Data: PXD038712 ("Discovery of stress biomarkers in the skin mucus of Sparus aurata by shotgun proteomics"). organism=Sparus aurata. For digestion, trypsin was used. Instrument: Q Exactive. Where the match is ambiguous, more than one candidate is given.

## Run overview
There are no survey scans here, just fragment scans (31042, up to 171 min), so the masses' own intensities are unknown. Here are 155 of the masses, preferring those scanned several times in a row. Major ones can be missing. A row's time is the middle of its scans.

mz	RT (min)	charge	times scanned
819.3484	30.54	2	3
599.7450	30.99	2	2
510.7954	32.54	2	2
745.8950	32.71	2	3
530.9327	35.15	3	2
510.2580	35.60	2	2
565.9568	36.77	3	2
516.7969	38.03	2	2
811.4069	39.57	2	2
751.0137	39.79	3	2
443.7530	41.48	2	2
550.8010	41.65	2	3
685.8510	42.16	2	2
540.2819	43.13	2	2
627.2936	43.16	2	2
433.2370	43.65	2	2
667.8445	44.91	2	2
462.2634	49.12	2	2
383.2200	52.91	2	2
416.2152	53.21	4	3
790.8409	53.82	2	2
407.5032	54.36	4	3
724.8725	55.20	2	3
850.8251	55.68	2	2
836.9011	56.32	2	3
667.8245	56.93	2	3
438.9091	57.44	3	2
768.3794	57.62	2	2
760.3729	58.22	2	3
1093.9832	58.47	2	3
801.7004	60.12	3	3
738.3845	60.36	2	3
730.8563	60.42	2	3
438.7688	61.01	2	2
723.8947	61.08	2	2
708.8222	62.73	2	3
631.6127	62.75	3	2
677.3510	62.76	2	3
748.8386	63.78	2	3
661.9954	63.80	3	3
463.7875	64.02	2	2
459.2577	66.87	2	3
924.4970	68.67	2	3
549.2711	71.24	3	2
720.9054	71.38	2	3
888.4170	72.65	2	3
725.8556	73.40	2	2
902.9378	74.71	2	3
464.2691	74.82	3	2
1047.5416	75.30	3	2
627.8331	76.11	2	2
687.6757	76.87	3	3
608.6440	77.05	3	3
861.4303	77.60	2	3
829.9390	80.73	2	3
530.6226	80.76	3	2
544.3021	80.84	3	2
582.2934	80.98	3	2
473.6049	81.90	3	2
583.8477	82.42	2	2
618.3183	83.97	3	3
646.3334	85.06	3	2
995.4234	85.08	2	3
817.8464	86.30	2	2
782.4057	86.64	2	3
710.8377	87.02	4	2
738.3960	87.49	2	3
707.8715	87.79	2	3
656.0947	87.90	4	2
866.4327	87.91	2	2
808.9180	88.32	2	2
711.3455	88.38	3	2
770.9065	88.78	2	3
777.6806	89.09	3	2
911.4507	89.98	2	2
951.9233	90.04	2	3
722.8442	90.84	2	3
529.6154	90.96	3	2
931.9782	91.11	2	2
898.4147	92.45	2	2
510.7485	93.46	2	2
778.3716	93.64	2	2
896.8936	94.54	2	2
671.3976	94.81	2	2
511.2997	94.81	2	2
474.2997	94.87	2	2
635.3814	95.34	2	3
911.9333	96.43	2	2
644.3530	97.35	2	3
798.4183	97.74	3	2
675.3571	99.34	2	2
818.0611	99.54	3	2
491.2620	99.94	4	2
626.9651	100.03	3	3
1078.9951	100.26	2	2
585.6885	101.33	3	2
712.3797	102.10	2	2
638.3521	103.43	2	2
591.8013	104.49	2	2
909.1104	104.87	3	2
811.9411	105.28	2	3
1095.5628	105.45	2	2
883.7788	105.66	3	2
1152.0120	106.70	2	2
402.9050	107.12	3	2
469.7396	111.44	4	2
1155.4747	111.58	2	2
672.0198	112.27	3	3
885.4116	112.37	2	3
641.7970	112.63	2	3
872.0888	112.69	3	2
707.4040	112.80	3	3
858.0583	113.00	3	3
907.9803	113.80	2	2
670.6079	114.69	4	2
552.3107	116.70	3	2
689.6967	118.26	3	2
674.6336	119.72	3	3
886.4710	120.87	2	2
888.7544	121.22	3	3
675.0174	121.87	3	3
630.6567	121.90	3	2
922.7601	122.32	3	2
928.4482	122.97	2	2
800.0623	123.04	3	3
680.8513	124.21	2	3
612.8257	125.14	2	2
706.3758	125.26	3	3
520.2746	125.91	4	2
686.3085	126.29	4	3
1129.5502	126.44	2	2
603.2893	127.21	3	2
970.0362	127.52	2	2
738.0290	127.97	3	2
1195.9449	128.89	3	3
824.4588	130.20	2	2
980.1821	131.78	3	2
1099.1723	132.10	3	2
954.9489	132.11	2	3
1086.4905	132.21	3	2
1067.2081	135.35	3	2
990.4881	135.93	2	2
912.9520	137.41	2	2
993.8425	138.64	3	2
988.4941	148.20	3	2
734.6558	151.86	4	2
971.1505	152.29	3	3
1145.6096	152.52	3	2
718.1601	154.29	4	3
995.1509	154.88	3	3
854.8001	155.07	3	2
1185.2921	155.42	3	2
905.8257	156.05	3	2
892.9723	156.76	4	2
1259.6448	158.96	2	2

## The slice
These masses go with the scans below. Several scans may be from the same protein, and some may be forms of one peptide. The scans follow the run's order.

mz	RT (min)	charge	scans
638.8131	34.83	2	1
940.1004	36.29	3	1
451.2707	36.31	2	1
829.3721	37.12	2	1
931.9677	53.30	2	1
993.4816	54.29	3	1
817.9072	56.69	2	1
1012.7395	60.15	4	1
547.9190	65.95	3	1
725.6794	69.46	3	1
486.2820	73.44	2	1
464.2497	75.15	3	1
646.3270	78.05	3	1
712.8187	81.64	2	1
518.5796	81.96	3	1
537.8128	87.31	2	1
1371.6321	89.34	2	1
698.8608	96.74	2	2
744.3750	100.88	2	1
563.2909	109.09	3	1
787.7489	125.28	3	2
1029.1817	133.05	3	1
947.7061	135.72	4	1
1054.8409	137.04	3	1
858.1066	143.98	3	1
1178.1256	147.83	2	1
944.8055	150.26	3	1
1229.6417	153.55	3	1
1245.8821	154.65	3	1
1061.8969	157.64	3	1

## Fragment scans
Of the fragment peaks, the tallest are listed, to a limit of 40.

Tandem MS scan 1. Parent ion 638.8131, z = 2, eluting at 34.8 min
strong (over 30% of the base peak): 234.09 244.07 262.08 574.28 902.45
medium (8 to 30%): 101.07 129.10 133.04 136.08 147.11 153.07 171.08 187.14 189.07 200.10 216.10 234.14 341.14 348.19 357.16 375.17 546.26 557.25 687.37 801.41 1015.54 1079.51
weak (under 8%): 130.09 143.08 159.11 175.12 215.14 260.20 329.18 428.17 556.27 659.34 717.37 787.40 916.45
Assignments: 147.11 = y1 | 234.14 = y2 | 348.19 = y3 | 574.28 = y5 | 687.37 = y6 | 801.41 = y7 | 902.45 = y8 | 1015.54 = y9 | 262.08 = b2 | 375.17 = b3 | 129.10 = y1-H2O | 130.09 = y1-NH3 | 556.27 = y5-H2O | 557.25 = y5-NH3 | 244.07 = b2-H2O | 357.16 = b3-H2O | 133.04 = a1 | 234.09 = a2 | 187.14 = internal TI-CO | 215.14 = internal TI | 216.10 = internal TN | 329.18 = internal ITN | 341.14 = internal PEN | 428.17 = internal PENS
Best candidate: C[Carbamidomethyl]TITNLPENSK (99%)
Source protein: Glutamine--tRNA ligase (QARS1, A0A671WX03)

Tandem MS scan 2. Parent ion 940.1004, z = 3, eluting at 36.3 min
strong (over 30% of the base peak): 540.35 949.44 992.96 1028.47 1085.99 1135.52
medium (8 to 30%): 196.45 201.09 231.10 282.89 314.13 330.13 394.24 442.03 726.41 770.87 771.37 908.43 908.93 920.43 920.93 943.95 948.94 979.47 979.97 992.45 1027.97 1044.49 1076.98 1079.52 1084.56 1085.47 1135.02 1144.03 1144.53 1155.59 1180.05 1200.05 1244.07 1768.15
Assignments: 540.35 = y5 | 726.41 = y7 | 1084.56 = y10 | 1155.59 = y11 | 908.43 = y18++ | 943.95 = y19++ | 979.47 = y20++ | 1079.52 = y22++ | 1144.03 = y23++ | 1244.07 = y25++ | 1135.02 = y23-H2O++ | 1135.52 = y23-NH3++ | 314.13 = b3-H2O | 330.13 = internal EEA | 394.24 = internal PPAK | 908.93 = y18++ M+1 | 979.97 = y20++ M+1 | 1144.53 = y23++ M+1
Best candidate: TTEEAEAEAAGGETTNTATQEGEPPAKK (90%)
Source protein: Peptidyl-prolyl cis-trans isomerase E (PPIE, A0A671WE47)

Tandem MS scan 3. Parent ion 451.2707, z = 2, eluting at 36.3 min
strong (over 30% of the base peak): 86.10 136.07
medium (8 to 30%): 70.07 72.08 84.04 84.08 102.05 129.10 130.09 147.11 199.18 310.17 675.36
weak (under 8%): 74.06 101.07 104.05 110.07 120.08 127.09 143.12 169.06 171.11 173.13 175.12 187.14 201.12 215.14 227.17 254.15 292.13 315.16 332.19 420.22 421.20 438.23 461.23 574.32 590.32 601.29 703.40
Assignments: 147.11 = y1 | 332.19 = y3 | 461.23 = y4 | 574.32 = y5 | 675.36 = y6 | 227.17 = b2 | 129.10 = y1-H2O | 130.09 = y1-NH3 | 315.16 = y3-NH3 | 199.18 = a2 | 187.14 = internal IT-CO | 215.14 = internal IT | 74.06 = imm. T | 84.04 = imm. E-H2O | 84.08 = imm. K-NH3 | 86.10 = imm. L/I | 101.07 = imm. Q | 102.05 = imm. E
Best candidate: IITLEQGK (99%)
Source protein: Methylmalonate-semialdehyde/malonate-semialdehyde dehydrogenase [acylating], mitochondrial (ALDH6A1, A0A671YPH3)

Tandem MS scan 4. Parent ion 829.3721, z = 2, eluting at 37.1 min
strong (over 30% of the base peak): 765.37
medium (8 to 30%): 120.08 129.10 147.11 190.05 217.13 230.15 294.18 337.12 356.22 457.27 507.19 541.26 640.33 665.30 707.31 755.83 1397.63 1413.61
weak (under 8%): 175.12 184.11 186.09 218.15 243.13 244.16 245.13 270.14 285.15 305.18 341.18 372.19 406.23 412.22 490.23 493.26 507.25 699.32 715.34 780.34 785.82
Assignments: 147.11 = y1 | 1413.61 = y12 | 707.31 = y12++ | 755.83 = y13++ | 245.13 = b2 | 129.10 = y1-H2O | 217.13 = a2 | 120.08 = imm. F
Best candidate: FPPTDSYDSDETRK (60%)
Source protein: Lysine--tRNA ligase (KARS1, A0A671XL88), if the peptide is right

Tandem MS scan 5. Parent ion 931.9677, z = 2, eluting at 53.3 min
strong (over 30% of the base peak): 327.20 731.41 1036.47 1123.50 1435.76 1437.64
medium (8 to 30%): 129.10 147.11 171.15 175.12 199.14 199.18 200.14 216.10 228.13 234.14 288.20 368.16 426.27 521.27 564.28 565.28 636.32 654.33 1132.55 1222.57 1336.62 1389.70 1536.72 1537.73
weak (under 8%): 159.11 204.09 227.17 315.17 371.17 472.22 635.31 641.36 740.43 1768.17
Assignments: 175.12 = y1 | 1036.47 = y9 | 1123.50 = y10 | 1222.57 = y11 | 1336.62 = y12 | 1536.72 = y14 | 199.14 = b2 | 327.20 = b3 | 426.27 = b4 | 641.36 = b6 | 740.43 = b7 | 171.15 = a2 | 200.14 = internal VQ-CO | 216.10 = internal TN | 228.13 = internal VQ | 315.17 = internal VTN | 1537.73 = y14 M+1
Best candidate: VVQVTNVSPSTTSEQMR (99%)
Source protein: Serine and arginine rich splicing factor 11 (SRSF11, A0A671VQ05)

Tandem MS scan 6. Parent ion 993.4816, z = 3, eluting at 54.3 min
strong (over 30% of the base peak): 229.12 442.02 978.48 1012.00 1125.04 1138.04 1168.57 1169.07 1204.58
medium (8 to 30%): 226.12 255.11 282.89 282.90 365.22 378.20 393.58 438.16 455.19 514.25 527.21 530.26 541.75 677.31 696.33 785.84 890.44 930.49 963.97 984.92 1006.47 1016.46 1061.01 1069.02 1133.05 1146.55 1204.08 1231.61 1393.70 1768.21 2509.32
Assignments: 365.22 = y3 | 978.48 = y9 | 1393.70 = y13 | 1012.00 = y20++ | 1069.02 = y21++ | 1133.05 = y22++ | 1168.57 = y23++ | 1204.08 = y24++ | 229.12 = b2 | 696.33 = b8-H2O | 1169.07 = y23++ M+1
Best candidate: VENGTAAAQNPATTSTAGETKPLSNSDFAK (90%)
Source protein: Spliceosome associated factor 3, U4/U6 recycling protein (SART3, A0A671X2E6)

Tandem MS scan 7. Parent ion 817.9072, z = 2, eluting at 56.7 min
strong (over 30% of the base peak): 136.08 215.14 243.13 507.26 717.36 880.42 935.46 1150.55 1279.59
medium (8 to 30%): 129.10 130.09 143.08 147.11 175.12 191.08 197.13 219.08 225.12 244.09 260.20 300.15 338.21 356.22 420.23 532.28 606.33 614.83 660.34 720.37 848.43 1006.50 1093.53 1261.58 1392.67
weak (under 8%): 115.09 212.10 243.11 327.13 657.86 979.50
Assignments: 147.11 = y1 | 260.20 = y2 | 420.23 = y3 | 507.26 = y4 | 606.33 = y5 | 720.37 = y6 | 848.43 = y7 | 935.46 = y8 | 1006.50 = y9 | 1093.53 = y10 | 1150.55 = y11 | 1279.59 = y12 | 1392.67 = y13 | 243.13 = b2 | 356.22 = b3 | 129.10 = y1-H2O | 130.09 = y1-NH3 | 1261.58 = y12-H2O | 225.12 = b2-H2O | 338.21 = b3-H2O | 215.14 = a2 | 243.11 = internal QN | 300.15 = internal IEG
Best candidate: EIIEGSASQNVSC[Carbamidomethyl]LK (99%)
Source protein: Retinol dehydrogenase 12, like (rdh12l, A0A671WKX3)

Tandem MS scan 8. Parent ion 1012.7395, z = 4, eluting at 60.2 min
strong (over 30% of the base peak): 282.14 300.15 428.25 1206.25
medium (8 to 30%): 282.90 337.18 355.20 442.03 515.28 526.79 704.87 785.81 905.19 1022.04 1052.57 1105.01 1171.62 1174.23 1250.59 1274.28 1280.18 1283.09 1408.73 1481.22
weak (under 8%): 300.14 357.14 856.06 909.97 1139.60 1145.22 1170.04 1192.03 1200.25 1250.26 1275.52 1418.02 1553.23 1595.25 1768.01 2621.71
Assignments: -
Best candidate: none found

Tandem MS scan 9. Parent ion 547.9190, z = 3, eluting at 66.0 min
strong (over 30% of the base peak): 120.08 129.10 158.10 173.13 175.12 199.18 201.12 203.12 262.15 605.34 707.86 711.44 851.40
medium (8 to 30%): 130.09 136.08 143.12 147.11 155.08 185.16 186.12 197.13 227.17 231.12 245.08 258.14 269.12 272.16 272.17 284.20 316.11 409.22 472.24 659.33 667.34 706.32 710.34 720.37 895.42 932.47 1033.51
Assignments: 175.12 = y1 | 409.22 = y3 | 605.34 = y5 | 720.37 = y6 | 706.32 = y12++ | 231.12 = b2 | 203.12 = a2 | 136.08 = imm. Y
Best candidate: MVMEDGKMDPVAYR (90%)
Source protein: Glutamine--tRNA ligase (QARS1, A0A671WX03)

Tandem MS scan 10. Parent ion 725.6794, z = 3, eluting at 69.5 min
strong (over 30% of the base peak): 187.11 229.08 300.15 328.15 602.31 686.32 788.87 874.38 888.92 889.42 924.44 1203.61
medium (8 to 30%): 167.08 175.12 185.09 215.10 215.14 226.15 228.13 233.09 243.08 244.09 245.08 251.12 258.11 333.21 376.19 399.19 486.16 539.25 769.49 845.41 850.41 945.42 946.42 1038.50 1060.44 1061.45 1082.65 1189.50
Assignments: 333.21 = y3 | 850.41 = y8 | 1203.61 = y11 | 602.31 = y11++ | 788.87 = y14++ | 845.41 = y15++ | 888.92 = y16++ | 924.44 = y17++ | 229.08 = b2 | 328.15 = b3 | 399.19 = b4 | 300.15 = a3 | 187.11 = internal SV | 215.10 = internal DV | 226.15 = internal PK | 245.08 = internal DE | 258.11 = internal QE | 889.42 = y16++ M+1
Best candidate: [Acetyl]-ADVASLDEEPKQEESTASVK (90%)
Source protein: Myelin expression factor 2 (MYEF2, A0A671XXY5)
Probable co-eluting peptide: EMQDAGMFYSNR (2+, m/z 724.80): 175.12 = y1 | 376.19 = y3 | 539.25 = y4 | 686.32 = y5 | 874.38 = y7 | 945.42 = y8 | 1060.44 = y9

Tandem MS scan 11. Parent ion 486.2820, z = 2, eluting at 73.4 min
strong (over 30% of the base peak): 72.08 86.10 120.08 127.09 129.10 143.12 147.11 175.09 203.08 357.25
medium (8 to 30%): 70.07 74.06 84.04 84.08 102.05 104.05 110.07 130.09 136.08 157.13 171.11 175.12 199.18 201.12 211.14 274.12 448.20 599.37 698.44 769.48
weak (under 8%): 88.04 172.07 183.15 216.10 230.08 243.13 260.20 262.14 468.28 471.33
Assignments: 147.11 = y1 | 260.20 = y2 | 357.25 = y3 | 599.37 = y5 | 698.44 = y6 | 769.48 = y7 | 203.08 = b2 | 274.12 = b3 | 129.10 = y1-H2O | 130.09 = y1-NH3 | 468.28 = y4-H2O | 175.09 = a2 | 143.12 = internal AV-CO | 171.11 = internal AV | 183.15 = internal PL-CO | 211.14 = internal PL | 243.13 = internal LE | 70.07 = imm. P | 72.08 = imm. V | 84.04 = imm. E-H2O | 84.08 = imm. K-NH3 | 86.10 = imm. L/I | 102.05 = imm. E | 104.05 = imm. M
Best candidate: AMAVLEPLK (99%)
Source protein: Glutamine--tRNA ligase (QARS1, A0A671WX03)

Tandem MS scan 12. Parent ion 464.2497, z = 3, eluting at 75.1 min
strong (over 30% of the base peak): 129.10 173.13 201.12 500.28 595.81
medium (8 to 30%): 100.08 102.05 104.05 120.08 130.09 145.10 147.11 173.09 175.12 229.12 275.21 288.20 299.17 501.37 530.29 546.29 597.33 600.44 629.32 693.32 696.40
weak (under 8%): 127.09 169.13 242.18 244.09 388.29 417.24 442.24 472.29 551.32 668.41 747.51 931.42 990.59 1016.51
Assignments: 147.11 = y1 | 530.29 = y9++ | 595.81 = y10++ | 201.12 = b2 | 129.10 = y1-H2O | 130.09 = y1-NH3 | 242.18 = y2-H2O | 173.13 = a2 | 102.05 = imm. E | 104.05 = imm. M
Best candidate: SLMEQLRGESLK (90%)
Source protein: Glutamine--tRNA ligase (QARS1, A0A671WX03)
Probable co-eluting peptide: ATVENEFVLLKK (3+, m/z 464.27): 173.09 = b2 | 275.21 = y2 | 388.29 = y3 | 501.37 = y4 | 600.44 = y5 | 747.51 = y6 | 990.59 = y8

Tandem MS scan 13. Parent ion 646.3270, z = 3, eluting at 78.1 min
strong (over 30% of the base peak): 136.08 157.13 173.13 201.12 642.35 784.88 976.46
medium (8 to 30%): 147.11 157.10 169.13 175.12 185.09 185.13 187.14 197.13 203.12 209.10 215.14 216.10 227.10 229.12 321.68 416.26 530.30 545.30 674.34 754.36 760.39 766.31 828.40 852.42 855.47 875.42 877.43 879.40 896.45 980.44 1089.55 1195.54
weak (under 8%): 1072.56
Assignments: 147.11 = y1 | 674.34 = y6 | 1072.56 = y10 | 784.88 = y14++ | 828.40 = y15++ | 185.13 = b2 | 157.13 = a2
Best candidate: AIPSPFDHADLVTSTTHK (90%)
Source protein: Serine hydroxymethyltransferase (SHMT2, A0A671XUY7)
Probable co-eluting peptide: SLITDTEQNLR (2+, m/z 645.34): 175.12 = y1 | 201.12 = b2 | 530.30 = y4 | 760.39 = y6 | 875.42 = y7 | 976.46 = y8 | 1089.55 = y9

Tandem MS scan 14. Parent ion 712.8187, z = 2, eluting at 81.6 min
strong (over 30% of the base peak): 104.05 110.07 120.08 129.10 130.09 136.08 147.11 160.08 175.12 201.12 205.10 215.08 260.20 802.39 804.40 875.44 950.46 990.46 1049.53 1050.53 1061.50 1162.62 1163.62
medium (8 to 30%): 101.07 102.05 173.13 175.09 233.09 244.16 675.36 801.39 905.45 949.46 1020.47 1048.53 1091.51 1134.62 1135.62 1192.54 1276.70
Assignments: 175.12 = y1 | 675.36 = y5 | 804.40 = y6 | 875.44 = y7 | 990.46 = y8 | 1061.50 = y9 | 1192.54 = y10 | 233.09 = b2 | 215.08 = b2-H2O | 205.10 = a2 | 102.05 = imm. E | 104.05 = imm. M
Best candidate: MTMADAELNC[Carbamidomethyl]IR (99%)
Source protein: Galactose-specific lectin nattectin-like (LOC115584950, A0A671U3V0)

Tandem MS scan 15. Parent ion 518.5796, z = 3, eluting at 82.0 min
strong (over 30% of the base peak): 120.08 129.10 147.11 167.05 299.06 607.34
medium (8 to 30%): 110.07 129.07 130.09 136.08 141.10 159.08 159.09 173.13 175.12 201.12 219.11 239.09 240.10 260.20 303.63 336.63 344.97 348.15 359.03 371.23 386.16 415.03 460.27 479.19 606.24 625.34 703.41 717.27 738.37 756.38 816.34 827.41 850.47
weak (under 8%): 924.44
Assignments: 147.11 = y1 | 260.20 = y2 | 460.27 = y4 | 607.34 = y5 | 717.27 = b6 | 816.34 = b7 | 129.10 = y1-H2O | 130.09 = y1-NH3 | 371.23 = y3-H2O | 348.15 = internal FAE | 479.19 = internal MFAE | 110.07 = imm. H | 120.08 = imm. F
Best candidate: FSHC[Carbamidomethyl]GQVMFAEIK (99%)
Source protein: Myelin expression factor 2 (MYEF2, A0A671XXY5)

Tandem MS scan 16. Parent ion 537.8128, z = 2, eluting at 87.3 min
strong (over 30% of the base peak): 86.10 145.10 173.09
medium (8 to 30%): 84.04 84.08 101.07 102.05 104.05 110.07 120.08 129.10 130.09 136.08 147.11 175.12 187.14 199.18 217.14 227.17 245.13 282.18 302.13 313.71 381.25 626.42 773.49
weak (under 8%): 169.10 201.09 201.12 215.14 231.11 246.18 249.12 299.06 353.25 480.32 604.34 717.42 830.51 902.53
Assignments: 147.11 = y1 | 246.18 = y2 | 626.42 = y6 | 313.71 = y6++ | 773.49 = y7 | 902.53 = y8 | 173.09 = b2 | 302.13 = b3 | 129.10 = y1-H2O | 130.09 = y1-NH3 | 145.10 = a2 | 169.10 = internal PA | 201.09 = internal AE | 282.18 = internal PAL | 381.25 = internal PALV | 480.32 = internal PALVV | 84.04 = imm. E-H2O | 84.08 = imm. K-NH3 | 86.10 = imm. L/I | 102.05 = imm. E | 120.08 = imm. F
Best candidate: TAEFPALVVK (99%)
Source protein: Trifunctional purine biosynthetic protein adenosine-3 (GART, A0A671XRT1)

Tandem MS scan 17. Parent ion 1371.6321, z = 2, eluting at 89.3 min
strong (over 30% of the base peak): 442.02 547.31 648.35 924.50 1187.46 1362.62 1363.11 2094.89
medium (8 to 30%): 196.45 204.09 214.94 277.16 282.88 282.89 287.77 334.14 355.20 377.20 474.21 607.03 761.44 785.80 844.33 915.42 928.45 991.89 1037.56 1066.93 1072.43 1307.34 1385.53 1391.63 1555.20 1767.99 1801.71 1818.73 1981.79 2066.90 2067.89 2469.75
Assignments: 377.20 = y3 | 547.31 = y5 | 648.35 = y6 | 761.44 = y7 | 924.50 = y8 | 474.21 = b4 | 1072.43 = b9 | 1187.46 = b10 | 1818.73 = b16 | 1981.79 = b17 | 2094.89 = b18 | 1385.53 = b12-H2O | 844.33 = b15-H2O++ | 1801.71 = b16-NH3 | 1362.62 = precursor-H2O++ | 1363.11 = precursor-NH3++ | 277.16 = internal IY
Best candidate: EMGRPEEQDDSENSTIYITGLTEK (90%)
Source protein: EWS RNA-binding protein 1b (ewsr1b, A0A671V4D0)

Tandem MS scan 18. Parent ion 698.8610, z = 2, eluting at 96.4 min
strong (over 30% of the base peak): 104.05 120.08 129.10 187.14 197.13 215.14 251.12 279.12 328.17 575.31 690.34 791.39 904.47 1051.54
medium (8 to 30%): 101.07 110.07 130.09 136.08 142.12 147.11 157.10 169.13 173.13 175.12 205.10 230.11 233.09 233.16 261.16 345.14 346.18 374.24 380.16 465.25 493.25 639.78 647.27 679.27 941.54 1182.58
Assignments: 147.11 = y1 | 374.24 = y3 | 575.31 = y5 | 690.34 = y6 | 791.39 = y7 | 904.47 = y8 | 1051.54 = y9 | 1182.58 = y10 | 215.14 = b2 | 346.18 = b3 | 493.25 = b4 | 129.10 = y1-H2O | 130.09 = y1-NH3 | 197.13 = b2-H2O | 328.17 = b3-H2O | 187.14 = a2 | 465.25 = a4 | 205.10 = internal TM-CO | 233.09 = internal TM | 233.16 = internal FL-CO | 251.12 = internal MF-CO | 261.16 = internal FL | 279.12 = internal MF | 380.16 = internal TMF | 104.05 = imm. M | 120.08 = imm. F
Best candidate: LTMFLTDSNNIK (99%)
Source protein: Lysine--tRNA ligase (KARS1, A0A671XL88)

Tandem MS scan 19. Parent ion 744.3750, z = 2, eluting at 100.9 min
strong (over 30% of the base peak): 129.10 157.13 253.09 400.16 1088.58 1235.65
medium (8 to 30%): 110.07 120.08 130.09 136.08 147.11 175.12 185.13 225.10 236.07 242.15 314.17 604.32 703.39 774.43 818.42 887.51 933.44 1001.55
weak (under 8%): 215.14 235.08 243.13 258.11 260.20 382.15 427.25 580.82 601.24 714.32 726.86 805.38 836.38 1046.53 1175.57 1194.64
Assignments: 175.12 = y1 | 604.32 = y5 | 703.39 = y6 | 774.43 = y7 | 887.51 = y8 | 1001.55 = y9 | 1088.58 = y10 | 1235.65 = y11 | 253.09 = b2 | 400.16 = b3 | 601.24 = b5 | 714.32 = b6 | 235.08 = b2-H2O | 382.15 = b3-H2O | 225.10 = a2 | 157.13 = internal LA-CO | 185.13 = internal LA | 110.07 = imm. H | 120.08 = imm. F
Best candidate: DHFSNLAVNAIMR (99%)
Source protein: T-complex protein 1 subunit beta (CCT2, A0A671W8P1)

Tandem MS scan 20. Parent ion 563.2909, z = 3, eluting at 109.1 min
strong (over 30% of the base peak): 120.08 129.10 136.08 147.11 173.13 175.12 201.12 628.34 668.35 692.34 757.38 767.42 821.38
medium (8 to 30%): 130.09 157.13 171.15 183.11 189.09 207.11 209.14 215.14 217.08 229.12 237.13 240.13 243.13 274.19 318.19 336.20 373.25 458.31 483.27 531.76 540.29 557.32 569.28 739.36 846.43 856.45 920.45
Assignments: 175.12 = y1 | 274.19 = y2 | 373.25 = y3 | 692.34 = y6 | 821.38 = y7 | 920.45 = y8 | 237.13 = b2 | 336.20 = b3 | 483.27 = b4 | 540.29 = b5 | 628.34 = y6-CH4SO | 757.38 = y7-CH4SO | 856.45 = y8-CH4SO | 318.19 = b3-H2O | 209.14 = a2 | 120.08 = imm. F
Best candidate: HVVFGDLVEGM[Oxidation]DVVR (90%)
Source protein: Peptidyl-prolyl cis-trans isomerase E (PPIE, A0A671WE47)

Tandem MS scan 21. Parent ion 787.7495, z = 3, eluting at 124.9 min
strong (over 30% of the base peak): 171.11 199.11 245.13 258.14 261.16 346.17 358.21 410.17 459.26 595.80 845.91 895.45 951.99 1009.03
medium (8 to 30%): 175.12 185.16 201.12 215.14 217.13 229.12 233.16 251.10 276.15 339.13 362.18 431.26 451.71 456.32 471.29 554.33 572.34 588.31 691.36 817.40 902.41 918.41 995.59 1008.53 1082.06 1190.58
Assignments: 276.15 = y2 | 691.36 = y6 | 1190.58 = y10 | 595.80 = y10++ | 817.40 = y14++ | 845.91 = y15++ | 895.45 = y16++ | 951.99 = y17++ | 1008.53 = y18++ | 1082.06 = y19++ | 199.11 = b2 | 346.17 = b3 | 459.26 = b4 | 572.34 = b5 | 258.14 = y2-H2O | 554.33 = b5-H2O | 171.11 = a2 | 431.26 = a4 | 201.12 = internal DL-CO | 215.14 = internal TL | 217.13 = internal PF-CO | 229.12 = internal DL | 233.16 = internal FL-CO | 245.13 = internal PF | 261.16 = internal FL | 358.21 = internal PFL | 471.29 = internal PFLL | 1009.03 = y18++ M+1
Best candidate: TPFLLVGTQVDLRDDSNTLEK (90%)
Source protein: Cell division control protein 42 homolog (LOC115578553, A0A671TFR7)

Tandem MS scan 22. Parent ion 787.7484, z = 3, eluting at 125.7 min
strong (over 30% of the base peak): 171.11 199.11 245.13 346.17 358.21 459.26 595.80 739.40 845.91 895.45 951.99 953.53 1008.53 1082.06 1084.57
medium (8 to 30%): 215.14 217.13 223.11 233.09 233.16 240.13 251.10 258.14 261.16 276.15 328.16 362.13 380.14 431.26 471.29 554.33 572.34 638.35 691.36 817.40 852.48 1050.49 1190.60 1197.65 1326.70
Same precursor as scan 21. The peaks in common include that scan's y10, y10++, y14++, y15++, y16++, y17++, y18++ and y19++.
Assignments: 276.15 = y2 | 691.36 = y6 | 1190.60 = y10 | 595.80 = y10++ | 817.40 = y14++ | 845.91 = y15++ | 895.45 = y16++ | 951.99 = y17++ | 1008.53 = y18++ | 1082.06 = y19++ | 199.11 = b2 | 346.17 = b3 | 459.26 = b4 | 572.34 = b5 | 258.14 = y2-H2O | 328.16 = b3-H2O | 554.33 = b5-H2O | 171.11 = a2 | 431.26 = a4 | 215.14 = internal TL | 217.13 = internal PF-CO | 233.16 = internal FL-CO | 245.13 = internal PF | 261.16 = internal FL | 358.21 = internal PFL | 471.29 = internal PFLL
Best candidate: TPFLLVGTQVDLRDDSNTLEK (90%)
Source protein: Cell division control protein 42 homolog (LOC115578553, A0A671TFR7)

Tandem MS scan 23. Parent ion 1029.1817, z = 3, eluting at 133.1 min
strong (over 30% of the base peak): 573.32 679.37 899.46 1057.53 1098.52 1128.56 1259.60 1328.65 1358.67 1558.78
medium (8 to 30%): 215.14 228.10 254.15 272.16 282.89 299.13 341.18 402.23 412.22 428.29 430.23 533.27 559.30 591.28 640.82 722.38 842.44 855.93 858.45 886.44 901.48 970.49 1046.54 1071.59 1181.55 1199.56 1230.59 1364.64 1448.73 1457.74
Assignments: 679.37 = y6 | 842.44 = y7 | 899.46 = y8 | 970.49 = y9 | 1057.53 = y10 | 1128.56 = y11 | 1259.60 = y12 | 1358.67 = y13 | 1457.74 = y14 | 1558.78 = y15 | 1230.59 = y23++ | 1328.65 = y25++ | 272.16 = b3 | 430.23 = b5 | 254.15 = b3-H2O | 341.18 = b4-H2O | 412.22 = b5-H2O | 402.23 = a5 | 533.27 = internal PGSYK
Best candidate: LASSAPVWQQDSSAVTVVMASAGYPGSYKK (90%)
Source protein: Trifunctional purine biosynthetic protein adenosine-3 (GART, A0A671XRT1)

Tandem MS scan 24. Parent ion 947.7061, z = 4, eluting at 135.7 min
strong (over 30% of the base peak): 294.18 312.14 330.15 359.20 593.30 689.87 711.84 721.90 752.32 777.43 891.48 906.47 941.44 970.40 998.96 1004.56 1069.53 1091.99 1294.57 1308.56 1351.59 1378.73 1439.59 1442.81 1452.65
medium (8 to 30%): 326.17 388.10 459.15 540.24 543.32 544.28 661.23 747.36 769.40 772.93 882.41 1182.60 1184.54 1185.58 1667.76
Assignments: -
Best candidate: none found

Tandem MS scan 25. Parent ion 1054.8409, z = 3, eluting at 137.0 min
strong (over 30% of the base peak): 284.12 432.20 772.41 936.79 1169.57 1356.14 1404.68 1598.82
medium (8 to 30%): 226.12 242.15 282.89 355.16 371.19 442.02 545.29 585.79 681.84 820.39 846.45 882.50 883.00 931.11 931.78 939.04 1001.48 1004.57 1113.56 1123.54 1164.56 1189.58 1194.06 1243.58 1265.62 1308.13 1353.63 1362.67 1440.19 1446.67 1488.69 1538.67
Assignments: 432.20 = y3 | 545.29 = y4 | 772.41 = y6 | 1001.48 = y8 | 1169.57 = y10 | 1446.67 = y12 | 1194.06 = y19++ | 1243.58 = y20++ | 1356.14 = y22++ | 1404.68 = y23++ | 1440.19 = y24++ | 284.12 = b3 | 355.16 = b4 | 226.12 = internal PQ
Best candidate: DAPAPPQVYVRPYFDYNPANDNLIPC[Carbamidomethyl]R (90%)
Source protein: Membrane palmitoylated protein 2 (pals2b, A0A671XIS7)

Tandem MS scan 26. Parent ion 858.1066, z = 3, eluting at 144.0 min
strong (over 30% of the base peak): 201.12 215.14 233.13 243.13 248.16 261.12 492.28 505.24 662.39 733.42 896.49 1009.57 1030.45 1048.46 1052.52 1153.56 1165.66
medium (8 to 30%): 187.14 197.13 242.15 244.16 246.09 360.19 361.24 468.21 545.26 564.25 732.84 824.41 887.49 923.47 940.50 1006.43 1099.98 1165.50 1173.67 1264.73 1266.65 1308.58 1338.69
Assignments: 248.16 = y2 | 361.24 = y3 | 492.28 = y4 | 662.39 = y6 | 733.42 = y7 | 896.49 = y8 | 1009.57 = y9 | 1165.66 = y11 | 1264.73 = y12 | 201.12 = b2 | 1048.46 = b10 | 1308.58 = b12 | 732.84 = b14++ | 1030.45 = b10-H2O | 564.25 = b11-H2O++ | 187.14 = internal LT-CO | 197.13 = internal LT-H2O | 215.14 = internal LT | 233.13 = internal PY-CO | 242.15 = internal AGL | 261.12 = internal PY | 360.19 = internal PYV
Best candidate: TVDGMKEEGTPYVGVLYAGLMLTK (99%)
Source protein: Trifunctional purine biosynthetic protein adenosine-3 (GART, A0A671XRT1)

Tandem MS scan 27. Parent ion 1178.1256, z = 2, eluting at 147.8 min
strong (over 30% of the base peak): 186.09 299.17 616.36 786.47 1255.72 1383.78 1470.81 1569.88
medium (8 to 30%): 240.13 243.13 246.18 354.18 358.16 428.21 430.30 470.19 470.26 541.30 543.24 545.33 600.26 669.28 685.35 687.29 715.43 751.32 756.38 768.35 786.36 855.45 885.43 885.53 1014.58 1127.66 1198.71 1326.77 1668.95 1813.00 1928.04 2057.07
Assignments: 246.18 = y2 | 430.30 = y4 | 545.33 = y5 | 616.36 = y6 | 715.43 = y7 | 786.47 = y8 | 885.53 = y9 | 1014.58 = y10 | 1127.66 = y11 | 1198.71 = y12 | 1255.72 = y13 | 1326.77 = y14 | 1383.78 = y15 | 1470.81 = y16 | 1569.88 = y17 | 1668.95 = y18 | 1813.00 = y20 | 1928.04 = y21 | 2057.07 = y22 | 186.09 = b2 | 299.17 = b3 | 428.21 = b4 | 543.24 = b5 | 600.26 = b6 | 687.29 = b7 | 786.36 = b8 | 885.43 = b9 | 669.28 = b7-H2O | 768.35 = b8-H2O | 243.13 = internal IE | 358.16 = internal IED
Best candidate: NAIEDGSVVSGAGALEVAVADALVK (99%)
Source protein: Chaperonin containing TCP1, subunit 6A (zeta 1) (CCT6B, A0A671X5C7)

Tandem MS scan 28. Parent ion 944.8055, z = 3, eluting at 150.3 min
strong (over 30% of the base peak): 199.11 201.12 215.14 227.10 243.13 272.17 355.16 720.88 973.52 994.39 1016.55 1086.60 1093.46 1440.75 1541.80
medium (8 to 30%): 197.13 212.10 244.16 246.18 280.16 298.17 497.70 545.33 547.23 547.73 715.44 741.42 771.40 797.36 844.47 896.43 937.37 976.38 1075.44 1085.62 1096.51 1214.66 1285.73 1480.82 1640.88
Assignments: 246.18 = y2 | 545.33 = y5 | 844.47 = y8 | 973.52 = y9 | 1086.60 = y10 | 1214.66 = y11 | 1440.75 = y13 | 720.88 = y13++ | 1541.80 = y14 | 771.40 = y14++ | 1640.88 = y15 | 937.37 = b8 | 994.39 = b9 | 1093.46 = b10 | 976.38 = b9-H2O | 1075.44 = b10-H2O | 199.11 = internal TP | 201.12 = internal VT | 215.14 = internal IE-CO | 227.10 = internal PE | 243.13 = internal IE | 280.16 = internal VTP-H2O | 298.17 = internal VTP | 355.16 = internal PEQ
Best candidate: QYEEAC[Carbamidomethyl]GVGVVVTPEQIEEAVEAVVK (99%)
Source protein: Glutamine--tRNA ligase (QARS1, A0A671WX03)

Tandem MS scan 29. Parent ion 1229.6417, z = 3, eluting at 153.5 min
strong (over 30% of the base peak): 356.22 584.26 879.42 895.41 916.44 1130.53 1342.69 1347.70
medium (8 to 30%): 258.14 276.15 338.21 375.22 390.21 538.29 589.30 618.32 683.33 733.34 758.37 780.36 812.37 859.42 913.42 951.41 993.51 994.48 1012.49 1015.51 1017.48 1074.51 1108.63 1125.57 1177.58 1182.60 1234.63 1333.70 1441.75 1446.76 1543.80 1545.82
Assignments: 276.15 = y2 | 375.22 = y3 | 538.29 = y4 | 758.37 = y6 | 859.42 = y7 | 916.44 = y8 | 1015.51 = y9 | 1130.53 = y10 | 1342.69 = y12 | 1441.75 = y13 | 1177.58 = y22++ | 356.22 = b3 | 1234.63 = b11 | 1333.70 = b12 | 258.14 = y2-H2O | 683.33 = y5-H2O | 338.21 = b3-H2O | 584.26 = internal PGSLND
Best candidate: ELLVPLTSSMYVPGSLNDVETVLVDVGTGYYVEK (90%)
Source protein: Prefoldin subunit 5 (PFDN5, A0A671W2N2)

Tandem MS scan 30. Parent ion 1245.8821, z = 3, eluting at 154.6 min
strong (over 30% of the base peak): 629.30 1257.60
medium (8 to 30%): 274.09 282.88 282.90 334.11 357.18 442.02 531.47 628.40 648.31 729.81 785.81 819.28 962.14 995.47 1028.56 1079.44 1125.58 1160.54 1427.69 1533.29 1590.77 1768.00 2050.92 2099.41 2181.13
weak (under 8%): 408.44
Assignments: 648.31 = y6 | 1160.54 = y11 | 1257.60 = y12 | 629.30 = y12++ | 1427.69 = y14 | 1590.77 = y15 | 819.28 = b8 | 1079.44 = b10
Best candidate: AEGDDEAMFIDETFC[Carbamidomethyl]TALEYGLPPTAGWGMGIDR (60%)
Source protein: Lysine--tRNA ligase (KARS1, A0A671XL88), if the peptide is right

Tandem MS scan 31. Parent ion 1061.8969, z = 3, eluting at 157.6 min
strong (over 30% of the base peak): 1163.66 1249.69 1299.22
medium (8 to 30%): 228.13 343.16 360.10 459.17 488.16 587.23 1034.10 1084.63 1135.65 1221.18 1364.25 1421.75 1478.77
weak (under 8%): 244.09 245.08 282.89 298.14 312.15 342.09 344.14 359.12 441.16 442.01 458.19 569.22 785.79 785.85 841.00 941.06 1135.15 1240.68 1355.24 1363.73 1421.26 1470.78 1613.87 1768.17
Assignments: 841.00 = y15++ | 941.06 = y17++ | 1034.10 = y19++ | 1084.63 = y20++ | 1135.15 = y21++ | 1163.66 = y22++ | 1221.18 = y23++ | 1249.69 = y24++ | 1299.22 = y25++ | 1363.73 = y26++ | 1421.26 = y27++ | 1478.77 = y28++ | 228.13 = b2 | 343.16 = b3 | 458.19 = b4 | 587.23 = b5 | 1240.68 = y24-H2O++ | 1355.24 = y26-NH3++ | 441.16 = b4-NH3 | 569.22 = b5-H2O | 244.09 = internal QD | 245.08 = internal DE | 342.09 = internal DDE-H2O | 344.14 = internal DEV | 359.12 = internal QDD | 360.10 = internal DDE | 459.17 = internal DDEV | 488.16 = internal QDDE | 1135.65 = y21++ M+1 | 1421.75 = y27++ M+1
Best candidate: VQDDEVGDGTTSVTVLAAELLREAELLIAR (90%)
Source protein: T-complex protein 1 subunit beta (CCT2, A0A671W8P1)

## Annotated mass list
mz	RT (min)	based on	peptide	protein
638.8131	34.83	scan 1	C[Carbamidomethyl]TITNLPENSK	QARS1
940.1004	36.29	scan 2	TTEEAEAEAAGGETTNTATQEGEPPAKK	PPIE
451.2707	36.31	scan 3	IITLEQGK	ALDH6A1
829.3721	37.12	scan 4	FPPTDSYDSDETRK (uncertain)	KARS1, if the peptide is right
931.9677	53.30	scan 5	VVQVTNVSPSTTSEQMR	SRSF11
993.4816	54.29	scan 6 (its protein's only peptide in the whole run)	VENGTAAAQNPATTSTAGETKPLSNSDFAK	SART3 (rests on one peptide)
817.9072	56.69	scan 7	EIIEGSASQNVSC[Carbamidomethyl]LK	rdh12l
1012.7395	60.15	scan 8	not assigned	-
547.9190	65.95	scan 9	MVMEDGKMDPVAYR	QARS1
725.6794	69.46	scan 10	[Acetyl]-ADVASLDEEPKQEESTASVK	MYEF2
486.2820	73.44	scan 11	AMAVLEPLK	QARS1
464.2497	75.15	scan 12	SLMEQLRGESLK	QARS1
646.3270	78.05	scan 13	AIPSPFDHADLVTSTTHK	SHMT2
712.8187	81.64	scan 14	MTMADAELNC[Carbamidomethyl]IR	Galactose-specific lectin nattectin-like (A0A671U3V0)
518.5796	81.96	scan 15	FSHC[Carbamidomethyl]GQVMFAEIK	MYEF2
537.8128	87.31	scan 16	TAEFPALVVK	GART
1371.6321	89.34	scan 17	EMGRPEEQDDSENSTIYITGLTEK	ewsr1b
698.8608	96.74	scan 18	LTMFLTDSNNIK	KARS1
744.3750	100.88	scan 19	DHFSNLAVNAIMR	CCT2
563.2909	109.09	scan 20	HVVFGDLVEGM[Oxidation]DVVR	PPIE
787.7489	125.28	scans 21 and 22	TPFLLVGTQVDLRDDSNTLEK	Cell division control protein 42 homolog (A0A671TFR7)
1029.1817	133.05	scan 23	LASSAPVWQQDSSAVTVVMASAGYPGSYKK	GART
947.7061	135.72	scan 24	not assigned	-
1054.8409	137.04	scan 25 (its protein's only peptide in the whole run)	DAPAPPQVYVRPYFDYNPANDNLIPC[Carbamidomethyl]R	pals2b (rests on one peptide)
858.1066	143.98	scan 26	TVDGMKEEGTPYVGVLYAGLMLTK	GART
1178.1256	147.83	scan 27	NAIEDGSVVSGAGALEVAVADALVK	CCT6B
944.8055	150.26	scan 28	QYEEAC[Carbamidomethyl]GVGVVVTPEQIEEAVEAVVK	QARS1
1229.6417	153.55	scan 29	ELLVPLTSSMYVPGSLNDVETVLVDVGTGYYVEK	PFDN5
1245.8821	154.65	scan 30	AEGDDEAMFIDETFC[Carbamidomethyl]TALEYGLPPTAGWGMGIDR (uncertain)	KARS1, if the peptide is right
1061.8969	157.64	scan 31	VQDDEVGDGTTSVTVLAAELLREAELLIAR	CCT2

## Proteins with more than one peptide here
- Scans 1, 9, 11, 12 and 28: 5 peptides of Glutamine--tRNA ligase (QARS1, A0A671WX03). These scans cover residues 105-130, 218-229, 405-418 and 567-586 of its 774 residues.
- Scans 2 and 20: 2 peptides of Peptidyl-prolyl cis-trans isomerase E (PPIE, A0A671WE47). These scans cover residues 109-136 and 263-277 of its 302 residues.
- Scans 10 and 15: 2 peptides of Myelin expression factor 2 (MYEF2, A0A671XXY5). These scans cover residues 2-21 and 468-480 of its 525 residues.
- Scans 16, 23 and 26: 3 peptides of Trifunctional purine biosynthetic protein adenosine-3 (GART, A0A671XRT1). These scans cover residues 139-148, 257-280 and 320-349 of its 1010 residues.
- Scans 19 and 31: 2 peptides of T-complex protein 1 subunit beta (CCT2, A0A671W8P1). These scans cover residues 90-119 and 177-189 of its 535 residues.